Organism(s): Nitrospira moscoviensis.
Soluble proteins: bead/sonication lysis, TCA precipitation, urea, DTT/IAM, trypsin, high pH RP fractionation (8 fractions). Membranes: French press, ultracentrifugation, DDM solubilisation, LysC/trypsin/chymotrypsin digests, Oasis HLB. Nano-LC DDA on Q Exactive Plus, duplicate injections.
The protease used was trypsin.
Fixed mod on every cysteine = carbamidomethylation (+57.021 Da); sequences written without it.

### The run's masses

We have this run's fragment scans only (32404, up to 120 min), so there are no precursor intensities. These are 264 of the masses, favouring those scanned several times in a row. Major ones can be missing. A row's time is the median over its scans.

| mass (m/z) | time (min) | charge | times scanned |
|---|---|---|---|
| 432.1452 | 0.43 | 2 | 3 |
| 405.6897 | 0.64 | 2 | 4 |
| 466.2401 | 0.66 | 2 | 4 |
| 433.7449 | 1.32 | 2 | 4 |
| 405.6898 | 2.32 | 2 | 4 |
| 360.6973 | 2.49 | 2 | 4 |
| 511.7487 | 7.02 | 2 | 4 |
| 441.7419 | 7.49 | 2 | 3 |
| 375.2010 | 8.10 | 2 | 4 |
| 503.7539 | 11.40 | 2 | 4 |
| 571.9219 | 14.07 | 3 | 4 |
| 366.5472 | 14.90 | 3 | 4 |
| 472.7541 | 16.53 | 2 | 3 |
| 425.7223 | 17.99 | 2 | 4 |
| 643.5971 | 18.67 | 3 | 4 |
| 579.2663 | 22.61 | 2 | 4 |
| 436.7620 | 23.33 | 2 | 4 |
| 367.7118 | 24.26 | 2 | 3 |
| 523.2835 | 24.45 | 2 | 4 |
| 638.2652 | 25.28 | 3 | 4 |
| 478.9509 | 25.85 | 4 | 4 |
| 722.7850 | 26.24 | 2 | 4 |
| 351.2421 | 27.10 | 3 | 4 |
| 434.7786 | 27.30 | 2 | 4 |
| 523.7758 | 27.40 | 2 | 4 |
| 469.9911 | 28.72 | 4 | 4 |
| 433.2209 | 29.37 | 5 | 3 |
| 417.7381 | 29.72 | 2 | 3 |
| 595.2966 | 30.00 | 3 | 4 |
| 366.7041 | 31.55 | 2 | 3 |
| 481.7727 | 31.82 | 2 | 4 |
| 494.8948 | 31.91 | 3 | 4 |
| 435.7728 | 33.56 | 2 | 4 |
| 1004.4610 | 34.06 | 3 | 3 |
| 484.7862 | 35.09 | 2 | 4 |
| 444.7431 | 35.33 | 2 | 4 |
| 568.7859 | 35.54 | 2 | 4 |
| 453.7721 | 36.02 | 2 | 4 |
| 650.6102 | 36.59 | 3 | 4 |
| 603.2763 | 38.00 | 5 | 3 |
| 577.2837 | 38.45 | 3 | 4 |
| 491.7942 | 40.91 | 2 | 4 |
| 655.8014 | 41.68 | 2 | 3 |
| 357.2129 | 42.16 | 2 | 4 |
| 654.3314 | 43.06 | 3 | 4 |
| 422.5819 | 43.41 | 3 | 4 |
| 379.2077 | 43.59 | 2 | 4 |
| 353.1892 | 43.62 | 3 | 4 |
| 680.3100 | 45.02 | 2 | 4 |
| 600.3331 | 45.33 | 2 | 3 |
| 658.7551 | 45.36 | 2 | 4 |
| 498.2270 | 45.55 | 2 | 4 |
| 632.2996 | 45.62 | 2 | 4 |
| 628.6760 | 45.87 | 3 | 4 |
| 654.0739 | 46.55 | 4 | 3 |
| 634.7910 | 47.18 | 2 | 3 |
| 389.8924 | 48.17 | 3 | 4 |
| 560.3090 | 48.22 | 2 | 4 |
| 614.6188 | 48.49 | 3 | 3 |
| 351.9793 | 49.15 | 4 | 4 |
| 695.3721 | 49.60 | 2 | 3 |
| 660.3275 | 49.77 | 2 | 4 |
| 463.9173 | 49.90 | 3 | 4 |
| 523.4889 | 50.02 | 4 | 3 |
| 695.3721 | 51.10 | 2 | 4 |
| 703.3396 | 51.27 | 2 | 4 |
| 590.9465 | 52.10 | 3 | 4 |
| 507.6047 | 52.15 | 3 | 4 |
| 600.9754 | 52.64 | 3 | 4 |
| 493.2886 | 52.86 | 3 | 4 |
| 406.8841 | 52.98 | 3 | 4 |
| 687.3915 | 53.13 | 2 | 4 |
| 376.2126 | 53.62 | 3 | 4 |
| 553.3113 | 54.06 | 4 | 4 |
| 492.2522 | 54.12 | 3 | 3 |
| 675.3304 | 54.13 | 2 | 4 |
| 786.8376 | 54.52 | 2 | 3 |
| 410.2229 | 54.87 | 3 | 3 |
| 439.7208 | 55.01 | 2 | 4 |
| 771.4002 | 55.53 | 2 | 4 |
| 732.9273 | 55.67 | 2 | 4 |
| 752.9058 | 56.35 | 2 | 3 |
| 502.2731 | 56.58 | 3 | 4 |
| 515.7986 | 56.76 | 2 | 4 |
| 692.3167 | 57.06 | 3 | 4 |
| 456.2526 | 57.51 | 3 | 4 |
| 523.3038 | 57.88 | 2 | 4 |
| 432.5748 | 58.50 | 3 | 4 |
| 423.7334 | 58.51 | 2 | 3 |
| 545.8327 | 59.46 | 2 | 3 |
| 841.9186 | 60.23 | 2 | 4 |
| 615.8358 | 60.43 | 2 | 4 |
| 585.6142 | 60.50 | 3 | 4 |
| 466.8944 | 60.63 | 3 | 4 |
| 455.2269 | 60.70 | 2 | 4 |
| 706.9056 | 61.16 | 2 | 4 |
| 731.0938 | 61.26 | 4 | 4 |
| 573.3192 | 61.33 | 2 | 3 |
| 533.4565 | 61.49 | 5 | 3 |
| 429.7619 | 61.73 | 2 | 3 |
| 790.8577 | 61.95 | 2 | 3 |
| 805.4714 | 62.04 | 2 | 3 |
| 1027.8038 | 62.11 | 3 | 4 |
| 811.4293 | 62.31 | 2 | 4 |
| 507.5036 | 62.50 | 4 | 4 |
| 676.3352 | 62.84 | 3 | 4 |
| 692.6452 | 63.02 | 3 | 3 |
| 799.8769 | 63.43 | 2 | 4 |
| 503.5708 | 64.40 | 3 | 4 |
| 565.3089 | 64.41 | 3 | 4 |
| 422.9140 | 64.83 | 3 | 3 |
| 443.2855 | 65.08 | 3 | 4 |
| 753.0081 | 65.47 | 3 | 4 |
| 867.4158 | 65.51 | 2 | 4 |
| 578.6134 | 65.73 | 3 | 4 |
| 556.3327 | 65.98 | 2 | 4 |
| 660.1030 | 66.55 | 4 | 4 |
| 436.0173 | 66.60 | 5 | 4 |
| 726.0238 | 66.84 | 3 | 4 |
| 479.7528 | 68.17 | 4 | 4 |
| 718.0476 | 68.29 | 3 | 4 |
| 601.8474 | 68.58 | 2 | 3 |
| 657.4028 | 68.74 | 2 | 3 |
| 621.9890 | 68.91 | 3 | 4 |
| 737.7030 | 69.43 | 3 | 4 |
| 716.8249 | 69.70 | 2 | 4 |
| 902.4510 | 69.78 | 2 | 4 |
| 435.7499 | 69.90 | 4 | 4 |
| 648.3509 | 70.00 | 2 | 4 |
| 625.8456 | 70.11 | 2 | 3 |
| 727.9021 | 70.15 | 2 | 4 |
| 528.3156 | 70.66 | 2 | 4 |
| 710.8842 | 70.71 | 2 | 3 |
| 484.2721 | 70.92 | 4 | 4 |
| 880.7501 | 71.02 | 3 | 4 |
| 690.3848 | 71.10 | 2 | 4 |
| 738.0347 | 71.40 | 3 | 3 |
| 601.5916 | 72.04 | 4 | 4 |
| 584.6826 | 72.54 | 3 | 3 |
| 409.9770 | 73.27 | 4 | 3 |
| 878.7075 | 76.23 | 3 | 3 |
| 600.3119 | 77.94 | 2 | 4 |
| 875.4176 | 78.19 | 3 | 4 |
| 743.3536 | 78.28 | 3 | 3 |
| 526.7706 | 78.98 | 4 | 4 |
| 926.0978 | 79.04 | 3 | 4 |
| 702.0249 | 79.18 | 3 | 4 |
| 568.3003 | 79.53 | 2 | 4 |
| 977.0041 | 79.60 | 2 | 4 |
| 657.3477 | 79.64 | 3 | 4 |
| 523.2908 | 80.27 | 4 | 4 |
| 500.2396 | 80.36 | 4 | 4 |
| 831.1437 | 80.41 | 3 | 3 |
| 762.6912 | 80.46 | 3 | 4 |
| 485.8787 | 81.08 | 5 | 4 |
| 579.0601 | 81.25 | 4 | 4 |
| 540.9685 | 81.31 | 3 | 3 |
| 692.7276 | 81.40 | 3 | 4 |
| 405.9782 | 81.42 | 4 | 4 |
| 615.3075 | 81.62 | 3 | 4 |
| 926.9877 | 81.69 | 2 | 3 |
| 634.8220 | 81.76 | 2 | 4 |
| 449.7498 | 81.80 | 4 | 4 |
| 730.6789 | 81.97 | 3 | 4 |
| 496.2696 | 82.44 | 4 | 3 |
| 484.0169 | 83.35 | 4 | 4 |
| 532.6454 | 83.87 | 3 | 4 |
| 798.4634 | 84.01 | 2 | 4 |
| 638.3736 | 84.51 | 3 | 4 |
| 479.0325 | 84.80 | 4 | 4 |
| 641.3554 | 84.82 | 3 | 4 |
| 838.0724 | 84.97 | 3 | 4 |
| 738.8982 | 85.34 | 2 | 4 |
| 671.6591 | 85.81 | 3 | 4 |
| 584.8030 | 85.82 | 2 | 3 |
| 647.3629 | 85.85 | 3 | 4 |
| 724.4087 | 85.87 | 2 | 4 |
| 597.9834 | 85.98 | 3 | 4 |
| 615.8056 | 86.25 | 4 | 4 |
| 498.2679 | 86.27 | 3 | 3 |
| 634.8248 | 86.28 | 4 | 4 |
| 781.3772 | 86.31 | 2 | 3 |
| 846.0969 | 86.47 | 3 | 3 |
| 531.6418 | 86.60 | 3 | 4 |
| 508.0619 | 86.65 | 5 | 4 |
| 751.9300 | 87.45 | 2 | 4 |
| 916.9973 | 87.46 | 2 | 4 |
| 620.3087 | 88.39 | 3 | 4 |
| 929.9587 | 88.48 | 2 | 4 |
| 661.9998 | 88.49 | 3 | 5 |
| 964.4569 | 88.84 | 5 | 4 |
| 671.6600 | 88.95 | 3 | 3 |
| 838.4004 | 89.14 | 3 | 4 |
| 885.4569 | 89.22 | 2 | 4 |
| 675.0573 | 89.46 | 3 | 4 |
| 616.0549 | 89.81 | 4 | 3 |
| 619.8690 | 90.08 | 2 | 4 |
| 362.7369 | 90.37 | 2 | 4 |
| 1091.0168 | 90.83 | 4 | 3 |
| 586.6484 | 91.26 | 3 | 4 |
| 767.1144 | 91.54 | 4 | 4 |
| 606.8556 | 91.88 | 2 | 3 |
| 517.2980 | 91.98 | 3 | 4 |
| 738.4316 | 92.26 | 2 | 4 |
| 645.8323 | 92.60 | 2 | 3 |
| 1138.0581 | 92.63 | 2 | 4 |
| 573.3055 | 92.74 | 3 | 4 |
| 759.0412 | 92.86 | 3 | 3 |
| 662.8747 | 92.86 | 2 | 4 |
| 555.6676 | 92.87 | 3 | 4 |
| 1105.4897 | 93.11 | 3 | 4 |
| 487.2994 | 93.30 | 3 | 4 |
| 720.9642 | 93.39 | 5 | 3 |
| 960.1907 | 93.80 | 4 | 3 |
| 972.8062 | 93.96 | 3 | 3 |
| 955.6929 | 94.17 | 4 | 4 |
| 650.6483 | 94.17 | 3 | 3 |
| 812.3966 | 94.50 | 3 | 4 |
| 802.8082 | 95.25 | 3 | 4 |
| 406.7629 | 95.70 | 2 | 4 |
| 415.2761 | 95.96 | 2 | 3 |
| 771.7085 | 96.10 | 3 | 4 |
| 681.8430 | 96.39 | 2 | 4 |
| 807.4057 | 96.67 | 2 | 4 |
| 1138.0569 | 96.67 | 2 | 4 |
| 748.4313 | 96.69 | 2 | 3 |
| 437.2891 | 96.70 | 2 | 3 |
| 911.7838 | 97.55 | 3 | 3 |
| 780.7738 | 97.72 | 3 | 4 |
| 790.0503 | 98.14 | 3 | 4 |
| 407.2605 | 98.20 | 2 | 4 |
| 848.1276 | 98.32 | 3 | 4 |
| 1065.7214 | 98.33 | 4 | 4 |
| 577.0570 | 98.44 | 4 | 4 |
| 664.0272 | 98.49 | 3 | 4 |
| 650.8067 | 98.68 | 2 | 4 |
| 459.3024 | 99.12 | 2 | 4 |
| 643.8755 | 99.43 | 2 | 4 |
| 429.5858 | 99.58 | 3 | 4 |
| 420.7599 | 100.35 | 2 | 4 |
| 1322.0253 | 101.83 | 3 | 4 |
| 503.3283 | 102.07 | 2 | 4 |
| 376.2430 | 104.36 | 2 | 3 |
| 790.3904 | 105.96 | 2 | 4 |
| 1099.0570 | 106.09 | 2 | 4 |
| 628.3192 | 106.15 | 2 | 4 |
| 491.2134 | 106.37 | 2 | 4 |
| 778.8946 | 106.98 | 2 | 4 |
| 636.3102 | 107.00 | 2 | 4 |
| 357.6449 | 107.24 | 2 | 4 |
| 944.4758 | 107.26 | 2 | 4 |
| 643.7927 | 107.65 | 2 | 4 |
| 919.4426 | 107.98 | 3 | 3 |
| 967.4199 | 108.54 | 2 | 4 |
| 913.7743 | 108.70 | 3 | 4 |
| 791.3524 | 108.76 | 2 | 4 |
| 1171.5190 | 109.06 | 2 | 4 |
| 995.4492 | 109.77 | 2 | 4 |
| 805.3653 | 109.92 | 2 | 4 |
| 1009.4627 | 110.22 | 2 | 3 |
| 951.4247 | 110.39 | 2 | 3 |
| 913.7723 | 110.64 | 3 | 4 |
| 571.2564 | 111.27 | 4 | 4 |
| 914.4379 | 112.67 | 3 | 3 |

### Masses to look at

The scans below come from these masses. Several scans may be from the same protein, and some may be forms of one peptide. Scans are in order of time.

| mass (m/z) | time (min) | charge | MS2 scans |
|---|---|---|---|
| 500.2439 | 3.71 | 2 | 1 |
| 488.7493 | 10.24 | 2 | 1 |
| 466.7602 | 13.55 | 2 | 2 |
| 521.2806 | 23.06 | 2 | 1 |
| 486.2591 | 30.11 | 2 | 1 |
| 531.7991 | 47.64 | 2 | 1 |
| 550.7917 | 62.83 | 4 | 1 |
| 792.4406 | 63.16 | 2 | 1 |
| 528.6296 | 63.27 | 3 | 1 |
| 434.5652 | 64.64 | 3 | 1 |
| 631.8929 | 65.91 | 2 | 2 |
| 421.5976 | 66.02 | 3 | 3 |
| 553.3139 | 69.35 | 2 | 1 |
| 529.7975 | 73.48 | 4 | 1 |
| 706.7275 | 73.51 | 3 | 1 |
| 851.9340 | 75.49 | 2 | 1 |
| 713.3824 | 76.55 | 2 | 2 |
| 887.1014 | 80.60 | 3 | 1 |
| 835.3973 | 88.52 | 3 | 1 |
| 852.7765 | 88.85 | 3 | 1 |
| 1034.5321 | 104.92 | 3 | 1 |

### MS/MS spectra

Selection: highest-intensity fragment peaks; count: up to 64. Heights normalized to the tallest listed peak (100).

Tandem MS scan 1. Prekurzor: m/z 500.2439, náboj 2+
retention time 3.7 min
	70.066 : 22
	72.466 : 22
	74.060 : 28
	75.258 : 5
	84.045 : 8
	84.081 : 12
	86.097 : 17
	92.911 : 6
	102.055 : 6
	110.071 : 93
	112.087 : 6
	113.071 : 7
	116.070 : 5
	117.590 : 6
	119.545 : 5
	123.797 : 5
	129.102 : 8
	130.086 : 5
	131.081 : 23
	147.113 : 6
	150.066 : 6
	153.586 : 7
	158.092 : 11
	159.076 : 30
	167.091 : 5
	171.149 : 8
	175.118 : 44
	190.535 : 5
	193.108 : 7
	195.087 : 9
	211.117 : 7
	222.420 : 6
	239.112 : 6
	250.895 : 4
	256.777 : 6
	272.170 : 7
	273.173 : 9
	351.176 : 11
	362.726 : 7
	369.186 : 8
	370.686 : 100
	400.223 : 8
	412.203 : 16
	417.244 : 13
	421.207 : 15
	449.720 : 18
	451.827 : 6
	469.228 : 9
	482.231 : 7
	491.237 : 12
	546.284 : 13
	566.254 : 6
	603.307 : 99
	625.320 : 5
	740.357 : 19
Labelled peaks: 175.118 = y(1), 417.244 = y(3), 546.284 = y(4), 603.307 = y(5), 740.357 = y(6), 370.686 = y(6)^2+, 421.207 = y(7)^2+, 449.720 = y(8)^2+, 159.076 = b(2), 158.092 = y(1)-NH3, 412.203 = y(7)-H2O^2+, 74.060 = a(1), 131.081 = a(2), 491.237 = parent-H2O^2+, 167.091 = HG-CO internal, 195.087 = HG internal, 211.117 = TH-CO internal, 239.112 = TH internal, 84.045 = Imm-E-H2O, 86.097 = Imm-L/I, 102.055 = Imm-E, 110.071 = Imm-H, 112.087 = Imm-R-NH3
Peptide: TGTHGELER (prob. 0.99)
Protein: Aminopeptidase (NITMOv2_0271, A0A0K2G701)

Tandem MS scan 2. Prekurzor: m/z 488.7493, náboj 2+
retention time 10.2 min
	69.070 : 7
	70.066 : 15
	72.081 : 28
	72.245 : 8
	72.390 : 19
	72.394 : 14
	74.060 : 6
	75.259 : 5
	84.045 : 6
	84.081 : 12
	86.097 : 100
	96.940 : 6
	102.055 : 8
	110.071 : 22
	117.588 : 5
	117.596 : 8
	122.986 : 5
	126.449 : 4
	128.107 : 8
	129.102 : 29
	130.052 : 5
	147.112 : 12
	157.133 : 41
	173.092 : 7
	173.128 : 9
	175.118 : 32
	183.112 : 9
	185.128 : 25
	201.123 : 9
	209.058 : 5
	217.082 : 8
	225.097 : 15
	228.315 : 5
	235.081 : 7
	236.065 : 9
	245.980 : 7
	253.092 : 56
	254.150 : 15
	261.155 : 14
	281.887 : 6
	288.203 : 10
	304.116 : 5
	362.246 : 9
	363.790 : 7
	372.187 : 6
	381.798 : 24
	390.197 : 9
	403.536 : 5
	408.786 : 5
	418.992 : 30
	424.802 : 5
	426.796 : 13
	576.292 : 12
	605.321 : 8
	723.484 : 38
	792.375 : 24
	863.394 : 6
Labelled peaks: 147.112 = y(1), 261.155 = y(3), 390.197 = y(4), 576.292 = y(6), 792.375 = y(8), 185.128 = b(2), 129.102 = y(1)-H2O, 372.187 = y(4)-H2O, 254.150 = b(3)-H2O, 157.133 = a(2), 72.081 = Imm-V, 84.045 = Imm-E-H2O, 84.081 = Imm-K-NH3, 86.097 = Imm-L/I, 102.055 = Imm-E
Peptide: IASESVEGGK (prob. 0.99)
Protein: Aminopeptidase (NITMOv2_0271, A0A0K2G701)

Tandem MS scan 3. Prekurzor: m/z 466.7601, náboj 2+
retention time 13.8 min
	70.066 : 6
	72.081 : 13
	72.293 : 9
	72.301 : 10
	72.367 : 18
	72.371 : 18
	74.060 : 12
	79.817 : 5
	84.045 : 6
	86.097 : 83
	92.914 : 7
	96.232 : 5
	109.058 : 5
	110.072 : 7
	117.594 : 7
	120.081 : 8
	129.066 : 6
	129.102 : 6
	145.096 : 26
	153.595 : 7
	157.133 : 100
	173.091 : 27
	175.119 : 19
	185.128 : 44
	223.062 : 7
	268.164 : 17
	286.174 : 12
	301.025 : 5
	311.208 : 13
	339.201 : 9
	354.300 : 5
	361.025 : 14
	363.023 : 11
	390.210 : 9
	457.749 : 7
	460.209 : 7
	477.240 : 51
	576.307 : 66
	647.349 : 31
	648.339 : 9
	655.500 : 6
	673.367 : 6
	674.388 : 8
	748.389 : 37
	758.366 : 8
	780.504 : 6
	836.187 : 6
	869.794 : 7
Labelled peaks: 175.119 = y(1), 390.210 = y(3), 477.240 = y(4), 576.307 = y(5), 647.349 = y(6), 748.389 = y(7), 185.128 = b(2), 286.174 = b(3), 460.209 = y(4)-NH3, 268.164 = b(3)-H2O, 339.201 = b(4)-H2O, 157.133 = a(2), 457.749 = parent-H2O^2+, 145.096 = TA-CO internal, 173.091 = TA internal, 72.081 = Imm-V, 74.060 = Imm-T, 86.097 = Imm-L/I
Peptide: ALTAVSNTR (prob. 0.99)
Protein: Aminopeptidase (NITMOv2_0271, A0A0K2G701)

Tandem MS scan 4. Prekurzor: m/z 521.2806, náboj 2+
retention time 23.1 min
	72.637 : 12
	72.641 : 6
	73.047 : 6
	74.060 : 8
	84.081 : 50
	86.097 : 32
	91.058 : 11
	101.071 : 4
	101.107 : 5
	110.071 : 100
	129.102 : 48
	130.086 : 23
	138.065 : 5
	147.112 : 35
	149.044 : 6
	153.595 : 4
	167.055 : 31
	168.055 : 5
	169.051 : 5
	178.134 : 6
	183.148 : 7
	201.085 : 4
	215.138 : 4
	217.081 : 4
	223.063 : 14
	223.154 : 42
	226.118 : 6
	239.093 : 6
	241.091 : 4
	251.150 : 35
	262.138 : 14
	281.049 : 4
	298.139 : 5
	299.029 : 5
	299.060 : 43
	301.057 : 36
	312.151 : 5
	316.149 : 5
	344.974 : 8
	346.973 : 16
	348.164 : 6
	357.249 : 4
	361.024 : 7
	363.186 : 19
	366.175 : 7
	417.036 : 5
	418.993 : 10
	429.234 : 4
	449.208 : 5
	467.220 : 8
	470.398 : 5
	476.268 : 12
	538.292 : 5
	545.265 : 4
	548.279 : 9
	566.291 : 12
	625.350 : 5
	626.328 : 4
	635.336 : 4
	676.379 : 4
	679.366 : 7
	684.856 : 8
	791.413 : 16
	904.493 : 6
Labelled peaks: 147.112 = y(1), 262.138 = y(2), 363.186 = y(3), 476.268 = y(4), 676.379 = y(6), 791.413 = y(7), 904.493 = y(8), 251.150 = b(2), 366.175 = b(3), 467.220 = b(4), 566.291 = b(5), 679.366 = b(6), 129.102 = y(1)-H2O, 130.086 = y(1)-NH3, 348.164 = b(3)-H2O, 449.208 = b(4)-H2O, 548.279 = b(5)-H2O, 223.154 = a(2), 538.292 = a(5), 215.138 = LT internal, 217.081 = DT internal, 298.139 = DTV-H2O internal, 316.149 = DTV internal, 429.234 = LDTV internal, 74.060 = Imm-T, 84.081 = Imm-K-NH3, 86.097 = Imm-L/I, 101.107 = Imm-K, 110.071 = Imm-H
Peptide: HLDTVLTDK (prob. 0.99)
Protein: Pyruvate decarboxylase (cfp, A0A0K2GF34)

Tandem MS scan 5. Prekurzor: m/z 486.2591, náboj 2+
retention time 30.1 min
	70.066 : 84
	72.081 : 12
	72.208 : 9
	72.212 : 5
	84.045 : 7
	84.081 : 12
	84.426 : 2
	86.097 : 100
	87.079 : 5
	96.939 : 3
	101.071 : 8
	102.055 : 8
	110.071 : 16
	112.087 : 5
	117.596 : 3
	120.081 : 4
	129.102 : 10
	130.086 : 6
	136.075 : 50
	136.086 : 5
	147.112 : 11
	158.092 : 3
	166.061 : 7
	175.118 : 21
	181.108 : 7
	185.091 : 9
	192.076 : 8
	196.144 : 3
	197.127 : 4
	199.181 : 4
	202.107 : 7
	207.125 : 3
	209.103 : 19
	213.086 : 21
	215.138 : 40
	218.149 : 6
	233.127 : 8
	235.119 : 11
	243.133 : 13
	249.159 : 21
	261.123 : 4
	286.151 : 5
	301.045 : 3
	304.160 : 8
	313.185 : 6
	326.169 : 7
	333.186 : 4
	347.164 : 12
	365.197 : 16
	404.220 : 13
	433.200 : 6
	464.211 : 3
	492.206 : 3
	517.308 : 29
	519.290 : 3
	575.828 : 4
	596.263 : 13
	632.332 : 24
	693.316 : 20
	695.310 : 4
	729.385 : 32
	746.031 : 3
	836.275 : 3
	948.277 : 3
Labelled peaks: 175.118 = y(1), 333.186 = y(3), 404.220 = y(4), 517.308 = y(5), 632.332 = y(6), 729.385 = y(7), 365.197 = y(7)^2+, 243.133 = b(2), 158.092 = y(1)-NH3, 215.138 = a(2), 185.091 = PD-CO internal, 213.086 = PD internal, 326.169 = PDL internal, 70.066 = Imm-P, 84.045 = Imm-E-H2O, 86.097 = Imm-L/I, 102.055 = Imm-E, 112.087 = Imm-R-NH3
Peptide: LEPDLASAR (prob. 0.99)
Protein: Aminopeptidase (NITMOv2_0271, A0A0K2G701)

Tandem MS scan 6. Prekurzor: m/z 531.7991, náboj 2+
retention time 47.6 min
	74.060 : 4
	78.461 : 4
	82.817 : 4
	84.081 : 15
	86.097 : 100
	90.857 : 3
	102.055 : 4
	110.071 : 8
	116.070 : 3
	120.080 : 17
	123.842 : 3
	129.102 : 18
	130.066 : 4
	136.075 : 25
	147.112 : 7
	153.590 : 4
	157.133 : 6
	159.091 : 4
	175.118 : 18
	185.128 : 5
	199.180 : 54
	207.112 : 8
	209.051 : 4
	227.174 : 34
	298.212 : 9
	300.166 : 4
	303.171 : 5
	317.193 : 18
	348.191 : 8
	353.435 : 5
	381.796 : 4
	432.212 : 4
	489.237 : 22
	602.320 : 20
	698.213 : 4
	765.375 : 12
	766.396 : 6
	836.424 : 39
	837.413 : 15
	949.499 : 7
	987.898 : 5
Labelled peaks: 175.118 = y(1), 317.193 = y(3), 432.212 = y(4), 489.237 = y(5), 602.320 = y(6), 765.375 = y(7), 836.424 = y(8), 949.499 = y(9), 227.174 = b(2), 298.212 = b(3), 300.166 = y(3)-NH3, 199.180 = a(2), 157.133 = LA-CO internal, 185.128 = LA internal, 348.191 = LAY internal, 86.097 = Imm-L/I, 136.075 = Imm-Y
Peptide: ILAYLGDAAR (prob. 0.99)
Protein: Aminopeptidase (NITMOv2_0271, A0A0K2G701)

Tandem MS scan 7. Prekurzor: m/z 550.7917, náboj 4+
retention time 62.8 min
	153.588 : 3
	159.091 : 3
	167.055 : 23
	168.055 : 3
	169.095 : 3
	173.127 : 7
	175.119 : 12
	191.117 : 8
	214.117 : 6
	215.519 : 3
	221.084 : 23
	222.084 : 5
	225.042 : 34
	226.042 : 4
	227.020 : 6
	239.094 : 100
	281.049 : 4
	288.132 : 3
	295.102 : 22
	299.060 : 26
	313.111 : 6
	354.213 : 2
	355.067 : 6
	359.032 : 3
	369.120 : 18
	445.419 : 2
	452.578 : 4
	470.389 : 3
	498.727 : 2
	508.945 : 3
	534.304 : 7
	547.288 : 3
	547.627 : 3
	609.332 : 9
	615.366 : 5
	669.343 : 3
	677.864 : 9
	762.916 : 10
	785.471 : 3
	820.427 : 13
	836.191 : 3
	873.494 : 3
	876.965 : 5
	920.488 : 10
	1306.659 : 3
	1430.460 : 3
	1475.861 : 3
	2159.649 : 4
Labelled peaks: 175.119 = y(1), 534.304 = y(4), 609.332 = y(10)^2+, 677.864 = y(11)^2+, 762.916 = y(13)^2+, 508.945 = y(13)^3+, 820.427 = y(14)^2+, 547.288 = y(14)^3+, 876.965 = y(15)^2+, 920.488 = y(16)^2+, 214.117 = b(3), 354.213 = y(3)-NH3, 669.343 = y(11)-NH3^2+, 547.627 = y(14)^3+ iso1
Peptide: AAAFSLDGLHSTRPIEYPVR (prob. 0.99)
Protein: Aminopeptidase (NITMOv2_0271, A0A0K2G701)

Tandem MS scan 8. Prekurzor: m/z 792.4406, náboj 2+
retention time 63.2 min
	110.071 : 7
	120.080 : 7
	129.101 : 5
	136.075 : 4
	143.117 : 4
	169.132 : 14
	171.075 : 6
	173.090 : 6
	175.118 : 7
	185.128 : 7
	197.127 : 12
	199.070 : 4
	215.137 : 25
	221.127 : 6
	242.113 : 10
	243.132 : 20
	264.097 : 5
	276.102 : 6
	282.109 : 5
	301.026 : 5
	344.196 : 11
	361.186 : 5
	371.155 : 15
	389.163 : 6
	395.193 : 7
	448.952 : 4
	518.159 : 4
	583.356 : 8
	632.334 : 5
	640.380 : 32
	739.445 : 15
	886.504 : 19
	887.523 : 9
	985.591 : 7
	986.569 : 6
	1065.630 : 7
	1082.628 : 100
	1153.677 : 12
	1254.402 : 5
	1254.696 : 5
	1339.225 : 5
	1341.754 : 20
Labelled peaks: 175.118 = y(1), 583.356 = y(5), 640.380 = y(6), 739.445 = y(7), 886.504 = y(8), 985.591 = y(9), 1082.628 = y(10), 1153.677 = y(11), 1254.696 = y(12), 1341.754 = y(13), 243.132 = b(2), 1065.630 = y(10)-NH3, 215.137 = a(2), 169.132 = PV-CO internal, 173.090 = TA internal, 197.127 = PV internal, 344.196 = PVF internal, 389.163 = ESTA internal, 120.080 = Imm-F
Peptide: IESTAPVFVGPTPLR (prob. 0.99)
Protein: Aminopeptidase (NITMOv2_0271, A0A0K2G701)

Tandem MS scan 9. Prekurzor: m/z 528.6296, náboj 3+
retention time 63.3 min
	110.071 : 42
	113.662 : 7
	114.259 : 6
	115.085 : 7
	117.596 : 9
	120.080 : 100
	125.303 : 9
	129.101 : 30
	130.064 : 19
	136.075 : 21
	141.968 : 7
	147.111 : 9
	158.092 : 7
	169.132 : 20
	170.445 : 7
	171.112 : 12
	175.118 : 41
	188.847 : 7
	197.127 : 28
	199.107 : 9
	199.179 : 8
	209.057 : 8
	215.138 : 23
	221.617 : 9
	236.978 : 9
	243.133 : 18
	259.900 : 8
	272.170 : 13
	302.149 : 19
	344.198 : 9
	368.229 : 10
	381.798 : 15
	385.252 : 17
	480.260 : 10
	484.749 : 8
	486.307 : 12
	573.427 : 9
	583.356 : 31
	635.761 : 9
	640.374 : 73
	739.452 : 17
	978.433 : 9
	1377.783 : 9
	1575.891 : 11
Same neutral mass as scan 8, at another charge and at about the same time. Shared peaks include scan 8's b(2), y(1), y(5), y(6) and y(7).
Labelled peaks: 175.118 = y(1), 385.252 = y(3), 486.307 = y(4), 583.356 = y(5), 640.374 = y(6), 739.452 = y(7), 243.133 = b(2), 158.092 = y(1)-NH3, 368.229 = y(3)-NH3, 215.138 = a(2), 169.132 = PV-CO internal, 171.112 = PT-CO internal, 197.127 = PV internal, 199.107 = PT internal, 344.198 = PVF internal, 120.080 = Imm-F
Peptide: IESTAPVFVGPTPLR (prob. 0.99)
Protein: Aminopeptidase (NITMOv2_0271, A0A0K2G701)

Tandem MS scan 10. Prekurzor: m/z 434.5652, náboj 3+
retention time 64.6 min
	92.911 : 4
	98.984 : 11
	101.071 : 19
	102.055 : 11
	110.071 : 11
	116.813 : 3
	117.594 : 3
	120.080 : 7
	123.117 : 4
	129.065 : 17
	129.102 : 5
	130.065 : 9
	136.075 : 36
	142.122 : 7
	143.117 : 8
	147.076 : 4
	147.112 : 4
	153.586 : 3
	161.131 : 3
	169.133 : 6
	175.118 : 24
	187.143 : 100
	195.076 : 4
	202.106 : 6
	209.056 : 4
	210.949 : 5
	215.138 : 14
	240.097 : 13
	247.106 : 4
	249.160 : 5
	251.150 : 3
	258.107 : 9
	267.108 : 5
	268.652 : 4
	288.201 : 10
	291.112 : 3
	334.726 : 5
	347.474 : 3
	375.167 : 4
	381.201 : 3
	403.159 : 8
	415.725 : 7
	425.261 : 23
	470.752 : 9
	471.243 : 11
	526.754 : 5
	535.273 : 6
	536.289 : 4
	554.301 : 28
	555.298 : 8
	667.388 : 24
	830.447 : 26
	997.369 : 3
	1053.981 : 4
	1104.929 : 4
Labelled peaks: 175.118 = y(1), 288.201 = y(2), 425.261 = y(3), 554.301 = y(4), 667.388 = y(5), 830.447 = y(6), 415.725 = y(6)^2+, 215.138 = b(2), 536.289 = y(4)-H2O, 268.652 = y(4)-H2O^2+, 470.752 = y(7)-H2O^2+, 471.243 = y(7)-NH3^2+, 535.273 = y(8)-H2O^2+, 187.143 = a(2), 240.097 = EQ-H2O internal, 251.150 = HL internal, 258.107 = EQ internal, 267.108 = EH internal, 101.071 = Imm-Q, 102.055 = Imm-E, 110.071 = Imm-H, 136.075 = Imm-Y
Peptide: TLEQYLEHLR (prob. 0.99)
Protein: Aminopeptidase (NITMOv2_0271, A0A0K2G701)

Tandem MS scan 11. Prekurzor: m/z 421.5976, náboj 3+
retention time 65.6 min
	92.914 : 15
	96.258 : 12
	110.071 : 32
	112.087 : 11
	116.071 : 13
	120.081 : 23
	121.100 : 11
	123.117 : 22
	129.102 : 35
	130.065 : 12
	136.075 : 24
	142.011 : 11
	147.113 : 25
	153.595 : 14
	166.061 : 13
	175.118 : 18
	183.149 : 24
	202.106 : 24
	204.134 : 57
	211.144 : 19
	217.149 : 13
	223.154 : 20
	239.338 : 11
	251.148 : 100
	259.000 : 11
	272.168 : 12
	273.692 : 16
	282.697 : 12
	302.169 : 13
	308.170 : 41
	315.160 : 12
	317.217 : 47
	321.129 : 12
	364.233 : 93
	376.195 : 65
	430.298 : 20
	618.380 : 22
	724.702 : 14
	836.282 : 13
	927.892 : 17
Labelled peaks: 147.113 = y(1), 204.134 = y(2), 317.217 = y(3), 430.298 = y(4), 618.380 = y(6), 251.148 = b(2), 364.233 = b(3), 129.102 = y(1)-H2O, 223.154 = a(2), 183.149 = IP-CO internal, 211.144 = IP internal, 302.169 = STL internal, 110.071 = Imm-H
Peptide: LHIPIASTLLGK (prob. 0.99)
Protein: Pyruvate decarboxylase (cfp, A0A0K2GF34)

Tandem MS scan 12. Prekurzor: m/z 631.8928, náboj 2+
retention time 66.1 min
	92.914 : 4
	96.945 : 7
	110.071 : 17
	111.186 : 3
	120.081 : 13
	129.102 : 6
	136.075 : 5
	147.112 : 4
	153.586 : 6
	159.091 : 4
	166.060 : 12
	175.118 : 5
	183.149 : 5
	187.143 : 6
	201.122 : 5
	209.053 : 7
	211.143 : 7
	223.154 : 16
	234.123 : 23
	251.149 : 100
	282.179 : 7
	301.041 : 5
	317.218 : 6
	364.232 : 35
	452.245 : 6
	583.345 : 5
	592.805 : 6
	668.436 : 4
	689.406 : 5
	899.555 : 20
The same neutral mass as scan 11, at another charge. Shared peaks include that scan's b(2), b(3), y(1) and y(3).
Labelled peaks: 147.112 = y(1), 317.218 = y(3), 689.406 = y(7), 899.555 = y(9), 251.149 = b(2), 364.232 = b(3), 129.102 = y(1)-H2O, 223.154 = a(2), 183.149 = IP-CO internal, 211.143 = IP internal, 282.179 = PIA internal, 583.345 = PIASTL internal, 110.071 = Imm-H
Peptide: LHIPIASTLLGK (prob. 0.90)
Protein: Pyruvate decarboxylase (cfp, A0A0K2GF34)

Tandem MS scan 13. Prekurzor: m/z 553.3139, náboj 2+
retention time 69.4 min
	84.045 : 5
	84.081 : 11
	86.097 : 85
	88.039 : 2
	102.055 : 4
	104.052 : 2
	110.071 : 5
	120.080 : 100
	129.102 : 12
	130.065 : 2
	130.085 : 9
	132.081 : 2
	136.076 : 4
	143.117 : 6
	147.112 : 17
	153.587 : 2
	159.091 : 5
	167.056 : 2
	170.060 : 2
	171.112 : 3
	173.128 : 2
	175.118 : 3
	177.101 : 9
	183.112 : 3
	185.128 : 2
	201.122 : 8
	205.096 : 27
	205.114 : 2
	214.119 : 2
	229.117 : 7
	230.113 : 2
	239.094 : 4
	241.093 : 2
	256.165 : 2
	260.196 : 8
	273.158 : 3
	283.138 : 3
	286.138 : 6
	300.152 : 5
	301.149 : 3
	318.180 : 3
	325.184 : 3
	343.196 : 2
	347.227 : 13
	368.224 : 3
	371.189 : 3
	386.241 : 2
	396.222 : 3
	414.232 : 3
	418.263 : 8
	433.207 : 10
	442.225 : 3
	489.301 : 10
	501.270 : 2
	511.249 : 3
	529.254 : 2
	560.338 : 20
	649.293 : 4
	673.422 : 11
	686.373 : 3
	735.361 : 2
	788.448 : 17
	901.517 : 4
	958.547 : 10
Labelled peaks: 147.112 = y(1), 260.196 = y(2), 347.227 = y(3), 418.263 = y(4), 489.301 = y(5), 560.338 = y(6), 673.422 = y(7), 788.448 = y(8), 958.547 = y(10), 205.096 = b(2), 318.180 = b(3), 433.207 = b(4), 129.102 = y(1)-H2O, 130.085 = y(1)-NH3, 177.101 = a(2), 143.117 = GL-CO internal, 171.112 = GL internal, 173.128 = SL-CO internal, 183.112 = SL-H2O internal, 185.128 = IA internal, 201.122 = SL internal, 214.119 = AAA internal, 229.117 = LD internal, 230.113 = AAS internal, 256.165 = IAA internal, 286.138 = GLD internal, 300.152 = DIA internal, 301.149 = AAAS internal, 343.196 = AASL internal, 371.189 = DIAA internal, 84.081 = Imm-K-NH3, 86.097 = Imm-L/I, 88.039 = Imm-D, 120.080 = Imm-F
Peptide: FGLDIAAASLK (prob. 0.99)
Protein: Aminopeptidase (NITMOv2_0271, A0A0K2G701)

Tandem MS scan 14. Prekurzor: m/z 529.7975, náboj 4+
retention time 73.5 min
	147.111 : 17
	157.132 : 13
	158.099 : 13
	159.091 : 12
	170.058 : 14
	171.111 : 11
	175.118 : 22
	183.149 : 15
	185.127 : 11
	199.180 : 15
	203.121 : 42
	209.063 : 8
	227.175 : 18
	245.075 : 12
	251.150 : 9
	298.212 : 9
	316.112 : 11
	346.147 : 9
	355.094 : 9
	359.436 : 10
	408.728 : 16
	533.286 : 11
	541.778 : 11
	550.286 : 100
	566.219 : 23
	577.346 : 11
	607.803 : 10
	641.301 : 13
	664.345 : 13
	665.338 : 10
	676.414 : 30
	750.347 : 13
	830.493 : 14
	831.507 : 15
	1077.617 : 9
Labelled peaks: 175.118 = y(1), 408.728 = y(7)^2+, 550.286 = y(10)^2+, 607.803 = y(11)^2+, 664.345 = y(12)^2+, 251.150 = b(2), 577.346 = b(5), 676.414 = b(6), 541.778 = y(10)-NH3^2+
Peptide: LHVLNVLLDPADRSPGMIR (prob. 0.90)
Protein: Pyruvate decarboxylase (cfp, A0A0K2GF34)

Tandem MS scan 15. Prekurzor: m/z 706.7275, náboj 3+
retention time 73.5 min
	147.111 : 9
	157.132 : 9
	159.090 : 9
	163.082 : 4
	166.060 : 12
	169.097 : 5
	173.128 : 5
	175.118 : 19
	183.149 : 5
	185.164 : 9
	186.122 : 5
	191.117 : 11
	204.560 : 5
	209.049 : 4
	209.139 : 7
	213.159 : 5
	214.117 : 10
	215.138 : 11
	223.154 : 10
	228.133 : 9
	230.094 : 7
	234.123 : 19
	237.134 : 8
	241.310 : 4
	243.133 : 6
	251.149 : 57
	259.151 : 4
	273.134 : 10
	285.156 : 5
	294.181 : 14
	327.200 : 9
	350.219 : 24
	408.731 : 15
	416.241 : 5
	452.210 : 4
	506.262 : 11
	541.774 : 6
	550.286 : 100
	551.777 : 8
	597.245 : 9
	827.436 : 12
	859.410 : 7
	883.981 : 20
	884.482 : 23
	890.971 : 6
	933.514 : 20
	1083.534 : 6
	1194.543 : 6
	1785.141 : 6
Labelled peaks: 175.118 = y(1), 408.731 = y(7)^2+, 550.286 = y(10)^2+, 827.436 = y(15)^2+, 883.981 = y(16)^2+, 933.514 = y(17)^2+, 251.149 = b(2), 350.219 = b(3), 541.774 = y(10)-NH3^2+, 223.154 = a(2), 169.097 = PA internal, 185.164 = VL-CO internal, 186.122 = NV-CO internal, 209.139 = HV-CO internal, 213.159 = VL internal, 214.117 = NV internal, 228.133 = LN internal, 237.134 = HV internal, 327.200 = VLN internal, 884.482 = y(16)^2+ iso1
Peptide: LHVLNVLLDPADRSPGMIR at M+2 (prob. 0.90)
Protein: Pyruvate decarboxylase (cfp, A0A0K2GF34)

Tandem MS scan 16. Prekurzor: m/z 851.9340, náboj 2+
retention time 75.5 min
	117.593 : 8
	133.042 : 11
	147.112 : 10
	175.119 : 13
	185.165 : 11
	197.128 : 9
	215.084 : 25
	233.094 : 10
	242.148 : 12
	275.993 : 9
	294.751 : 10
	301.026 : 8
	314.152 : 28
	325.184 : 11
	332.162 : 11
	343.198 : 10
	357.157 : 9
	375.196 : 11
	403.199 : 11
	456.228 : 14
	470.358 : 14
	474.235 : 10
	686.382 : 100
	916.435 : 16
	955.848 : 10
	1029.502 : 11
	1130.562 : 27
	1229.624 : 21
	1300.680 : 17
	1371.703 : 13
Labelled peaks: 175.119 = y(1), 375.196 = y(3), 686.382 = y(6), 916.435 = y(8), 1130.562 = y(10), 1229.624 = y(11), 1371.703 = y(13), 233.094 = b(2), 332.162 = b(3), 403.199 = b(4), 474.235 = b(5), 215.084 = b(2)-H2O, 314.152 = b(3)-H2O, 456.228 = b(5)-H2O, 242.148 = VAA internal, 343.198 = TVAA internal
Peptide: MTVAAVTLDDPLTAER (prob. 0.99)
Protein: Pyruvate decarboxylase (cfp, A0A0K2GF34)

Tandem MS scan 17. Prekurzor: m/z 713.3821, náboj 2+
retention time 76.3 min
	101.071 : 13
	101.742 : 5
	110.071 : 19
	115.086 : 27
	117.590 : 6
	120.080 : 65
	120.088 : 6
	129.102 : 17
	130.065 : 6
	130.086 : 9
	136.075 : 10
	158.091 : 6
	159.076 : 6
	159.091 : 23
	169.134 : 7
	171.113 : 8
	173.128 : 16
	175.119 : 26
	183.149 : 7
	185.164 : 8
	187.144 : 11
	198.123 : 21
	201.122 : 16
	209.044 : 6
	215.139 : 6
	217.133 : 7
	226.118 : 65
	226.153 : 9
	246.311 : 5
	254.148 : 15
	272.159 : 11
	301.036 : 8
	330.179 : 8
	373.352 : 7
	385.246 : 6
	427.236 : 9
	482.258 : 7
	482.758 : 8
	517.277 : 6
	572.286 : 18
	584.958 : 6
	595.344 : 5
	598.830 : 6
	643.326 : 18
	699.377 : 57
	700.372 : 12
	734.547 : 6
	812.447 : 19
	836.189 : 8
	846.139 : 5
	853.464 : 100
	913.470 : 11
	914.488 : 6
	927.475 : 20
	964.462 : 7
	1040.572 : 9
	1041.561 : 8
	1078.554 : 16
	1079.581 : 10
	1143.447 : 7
Labelled peaks: 175.119 = y(1), 572.286 = y(5), 643.326 = y(6), 853.464 = y(8), 427.236 = y(8)^2+, 201.122 = b(2), 158.091 = y(1)-NH3, 482.758 = y(9)-NH3^2+, 330.179 = b(3)-H2O, 173.128 = a(2), 226.118 = APG internal, 101.071 = Imm-Q, 120.080 = Imm-F, 159.091 = Imm-W
Peptide: LSFPQPIAPGGWR (prob. 0.90)
Protein: Aminopeptidase (NITMOv2_0271, A0A0K2G701)

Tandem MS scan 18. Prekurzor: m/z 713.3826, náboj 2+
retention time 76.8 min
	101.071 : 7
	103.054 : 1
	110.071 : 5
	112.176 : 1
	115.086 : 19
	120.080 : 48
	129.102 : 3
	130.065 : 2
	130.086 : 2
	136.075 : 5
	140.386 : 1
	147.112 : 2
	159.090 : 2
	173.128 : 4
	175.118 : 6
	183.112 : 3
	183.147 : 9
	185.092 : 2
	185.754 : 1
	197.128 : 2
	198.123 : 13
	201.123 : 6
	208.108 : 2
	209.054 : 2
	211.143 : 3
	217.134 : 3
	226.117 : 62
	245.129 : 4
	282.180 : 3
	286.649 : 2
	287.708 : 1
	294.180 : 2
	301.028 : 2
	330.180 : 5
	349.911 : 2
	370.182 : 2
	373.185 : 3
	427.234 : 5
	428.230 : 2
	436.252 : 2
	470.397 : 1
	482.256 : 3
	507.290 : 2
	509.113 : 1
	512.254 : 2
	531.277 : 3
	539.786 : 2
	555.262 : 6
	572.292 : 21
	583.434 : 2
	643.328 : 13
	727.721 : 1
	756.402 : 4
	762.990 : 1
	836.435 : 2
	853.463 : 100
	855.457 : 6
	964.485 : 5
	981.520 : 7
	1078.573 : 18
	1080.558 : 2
Same precursor as scan 17 and at about the same time. Shared peaks include that scan's b(2), y(1), y(5), y(6), y(8) and y(8)^2+.
Labelled peaks: 175.118 = y(1), 572.292 = y(5), 643.328 = y(6), 853.463 = y(8), 427.234 = y(8)^2+, 981.520 = y(9), 1078.573 = y(10), 539.786 = y(10)^2+, 201.123 = b(2), 555.262 = y(5)-NH3, 836.435 = y(8)-NH3, 964.485 = y(9)-NH3, 531.277 = y(10)-NH3^2+, 183.112 = b(2)-H2O, 330.180 = b(3)-H2O, 173.128 = a(2), 183.147 = PI-CO internal, 198.123 = PQ-CO internal, 211.143 = PI internal, 217.134 = FP-CO internal, 226.117 = PQ internal, 245.129 = FP internal, 282.180 = PIA internal, 373.185 = FPQ internal, 436.252 = PQPI internal, 507.290 = PQPIA internal, 101.071 = Imm-Q, 120.080 = Imm-F, 159.090 = Imm-W
Peptide: LSFPQPIAPGGWR (prob. 0.99)
Protein: Aminopeptidase (NITMOv2_0271, A0A0K2G701)

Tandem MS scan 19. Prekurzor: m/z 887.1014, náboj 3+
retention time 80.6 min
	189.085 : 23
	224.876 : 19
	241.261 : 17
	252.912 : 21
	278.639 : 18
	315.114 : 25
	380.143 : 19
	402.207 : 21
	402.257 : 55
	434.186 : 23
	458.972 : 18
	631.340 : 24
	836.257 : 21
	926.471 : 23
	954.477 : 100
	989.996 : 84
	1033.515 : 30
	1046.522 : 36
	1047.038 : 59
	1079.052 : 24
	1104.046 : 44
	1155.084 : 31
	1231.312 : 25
Labelled peaks: 402.257 = y(3), 954.477 = y(18)^2+, 989.996 = y(19)^2+, 1046.522 = y(20)^2+, 1104.046 = y(21)^2+, 189.085 = b(2), 380.143 = YTD internal
Peptide: STYTDLAGATQTIAATQFEATDARR (prob. 0.90)
Protein: Aminopeptidase (NITMOv2_0271, A0A0K2G701)

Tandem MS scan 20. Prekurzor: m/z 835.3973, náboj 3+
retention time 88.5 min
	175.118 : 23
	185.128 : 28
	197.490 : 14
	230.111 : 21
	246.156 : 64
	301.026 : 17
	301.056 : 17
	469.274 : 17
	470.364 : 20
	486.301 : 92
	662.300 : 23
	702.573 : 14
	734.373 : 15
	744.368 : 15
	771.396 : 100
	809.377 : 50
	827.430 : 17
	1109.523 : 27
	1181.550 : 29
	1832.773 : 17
Labelled peaks: 175.118 = y(1), 246.156 = y(2), 662.300 = y(6), 809.377 = b(8), 1109.523 = b(11), 230.111 = GAT internal
Peptide: STYTDLAGATQTIAATQFEATDAR at M+1 (prob. 0.50) or STYTDLAGATQ(deam)TIAATQFEATDAR (prob. 0.05) or another sequence or form (prob. 0.45)
Either deamidation, or the instrument picked a heavier isotope.
Protein: Aminopeptidase (NITMOv2_0271, A0A0K2G701), if the peptide is right

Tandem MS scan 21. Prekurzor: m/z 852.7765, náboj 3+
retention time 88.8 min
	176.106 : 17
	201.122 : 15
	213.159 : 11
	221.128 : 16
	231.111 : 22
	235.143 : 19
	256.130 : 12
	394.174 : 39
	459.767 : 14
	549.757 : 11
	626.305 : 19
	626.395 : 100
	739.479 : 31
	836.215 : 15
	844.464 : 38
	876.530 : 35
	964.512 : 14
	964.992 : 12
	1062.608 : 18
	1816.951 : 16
Labelled peaks: 626.395 = y(5), 739.479 = y(6), 876.530 = y(7), 1062.608 = y(8), 844.464 = y(14)^2+, 1816.951 = y(15), 964.512 = y(16)-NH3^2+, 231.111 = b(2)-H2O, 394.174 = b(3)-H2O, 221.128 = a(2), 201.122 = VT internal, 626.305 = PASEQL internal
Peptide: FTYVTQEPASEQLWHIPIQIR (prob. 0.90)
Protein: Aminopeptidase (NITMOv2_0271, A0A0K2G701)

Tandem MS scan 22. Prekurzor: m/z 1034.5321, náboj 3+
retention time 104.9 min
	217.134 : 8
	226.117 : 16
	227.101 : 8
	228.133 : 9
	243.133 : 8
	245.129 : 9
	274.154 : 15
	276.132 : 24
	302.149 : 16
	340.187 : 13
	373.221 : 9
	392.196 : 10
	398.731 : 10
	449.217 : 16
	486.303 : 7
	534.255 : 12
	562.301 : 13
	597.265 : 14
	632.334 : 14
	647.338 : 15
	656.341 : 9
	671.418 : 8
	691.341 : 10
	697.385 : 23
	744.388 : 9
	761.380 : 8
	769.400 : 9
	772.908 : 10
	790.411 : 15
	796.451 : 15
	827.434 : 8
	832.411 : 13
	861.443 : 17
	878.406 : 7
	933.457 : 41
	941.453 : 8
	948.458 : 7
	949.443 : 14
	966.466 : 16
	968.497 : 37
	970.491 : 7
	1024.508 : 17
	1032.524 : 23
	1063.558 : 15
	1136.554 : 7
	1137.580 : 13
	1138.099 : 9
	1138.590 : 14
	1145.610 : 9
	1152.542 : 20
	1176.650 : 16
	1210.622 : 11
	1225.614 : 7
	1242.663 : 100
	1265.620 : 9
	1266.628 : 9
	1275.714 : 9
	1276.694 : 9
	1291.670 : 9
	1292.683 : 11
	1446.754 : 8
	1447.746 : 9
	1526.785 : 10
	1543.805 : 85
Labelled peaks: 632.334 = y(5), 761.380 = y(6), 832.411 = y(7), 933.457 = y(8), 1032.524 = y(9), 1145.610 = y(10), 1242.663 = y(11), 1446.754 = y(13), 1543.805 = y(14), 226.117 = b(2), 966.466 = b(9), 1526.785 = y(14)-NH3, 827.434 = y(15)-H2O^2+, 1266.628 = y(22)-NH3^2+, 534.255 = b(5)-NH3, 647.338 = b(6)-NH3, 948.458 = b(9)-H2O, 949.443 = b(9)-NH3, 217.134 = LM-CO internal, 227.101 = PE internal, 243.133 = EL internal, 245.129 = LM internal, 276.132 = FQ internal, 302.149 = PGF internal, 340.187 = PEL internal, 1447.746 = y(13) iso1
Peptide: QPVPELMNGW(ox)IFQPGFPLVTAELQSER at M+2 (prob. 0.75) or QPVPELMNGWIFQP(ox)GFPLVTAELQSER at M+2 (prob. 0.15)
The site of the modification is ambiguous.
Protein: Aminopeptidase (NITMOv2_0271, A0A0K2G701)

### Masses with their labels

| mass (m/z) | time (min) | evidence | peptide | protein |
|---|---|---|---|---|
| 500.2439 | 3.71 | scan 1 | TGTHGELER | Aminopeptidase (A0A0K2G701) |
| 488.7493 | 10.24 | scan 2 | IASESVEGGK | Aminopeptidase (A0A0K2G701) |
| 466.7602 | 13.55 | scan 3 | ALTAVSNTR | Aminopeptidase (A0A0K2G701) |
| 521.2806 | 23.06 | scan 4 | HLDTVLTDK | cfp |
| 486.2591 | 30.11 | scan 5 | LEPDLASAR | Aminopeptidase (A0A0K2G701) |
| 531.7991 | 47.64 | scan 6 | ILAYLGDAAR | Aminopeptidase (A0A0K2G701) |
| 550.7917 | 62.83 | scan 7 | AAAFSLDGLHSTRPIEYPVR | Aminopeptidase (A0A0K2G701) |
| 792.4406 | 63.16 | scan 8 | IESTAPVFVGPTPLR | Aminopeptidase (A0A0K2G701) |
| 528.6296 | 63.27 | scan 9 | IESTAPVFVGPTPLR | Aminopeptidase (A0A0K2G701) |
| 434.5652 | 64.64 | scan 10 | TLEQYLEHLR | Aminopeptidase (A0A0K2G701) |
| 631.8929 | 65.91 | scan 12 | LHIPIASTLLGK | cfp |
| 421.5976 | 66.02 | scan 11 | LHIPIASTLLGK | cfp |
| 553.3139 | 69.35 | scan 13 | FGLDIAAASLK | Aminopeptidase (A0A0K2G701) |
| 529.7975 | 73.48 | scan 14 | LHVLNVLLDPADRSPGMIR | cfp |
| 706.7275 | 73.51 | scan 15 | LHVLNVLLDPADRSPGMIR at M+2 | cfp |
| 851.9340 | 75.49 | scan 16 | MTVAAVTLDDPLTAER | cfp |
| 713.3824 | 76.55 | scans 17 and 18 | LSFPQPIAPGGWR | Aminopeptidase (A0A0K2G701) |
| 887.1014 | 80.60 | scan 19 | STYTDLAGATQTIAATQFEATDARR | Aminopeptidase (A0A0K2G701) |
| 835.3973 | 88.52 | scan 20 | STYTDLAGATQTIAATQFEATDAR at M+1 (uncertain) | Aminopeptidase (A0A0K2G701), if the peptide is right |
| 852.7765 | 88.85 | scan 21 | FTYVTQEPASEQLWHIPIQIR | Aminopeptidase (A0A0K2G701) |
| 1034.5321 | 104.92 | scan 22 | QPVPELMNGW(ox)IFQPGFPLVTAELQSER at M+2 (site uncertain) | Aminopeptidase (A0A0K2G701) |

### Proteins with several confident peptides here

- Scans 1, 2, 3, 5, 6, 7, 8, 9, 10, 13, 17, 18, 19, 21 and 22: 13 peptides of Aminopeptidase (NITMOv2_0271, A0A0K2G701). These scans cover residues 72-80, 135-147, 166-190, 213-231, 254-268, 281-291, 338-346, 405-424, 488-514, 523-543, 743-752 and 873-882 of its 901 residues. Scan 20 may belong here too.
- Scans 4, 11, 12, 14, 15 and 16: 4 peptides of Pyruvate decarboxylase (cfp, A0A0K2GF34). These scans cover residues 130-145, 234-245, 368-376 and 519-537 of its 551 residues.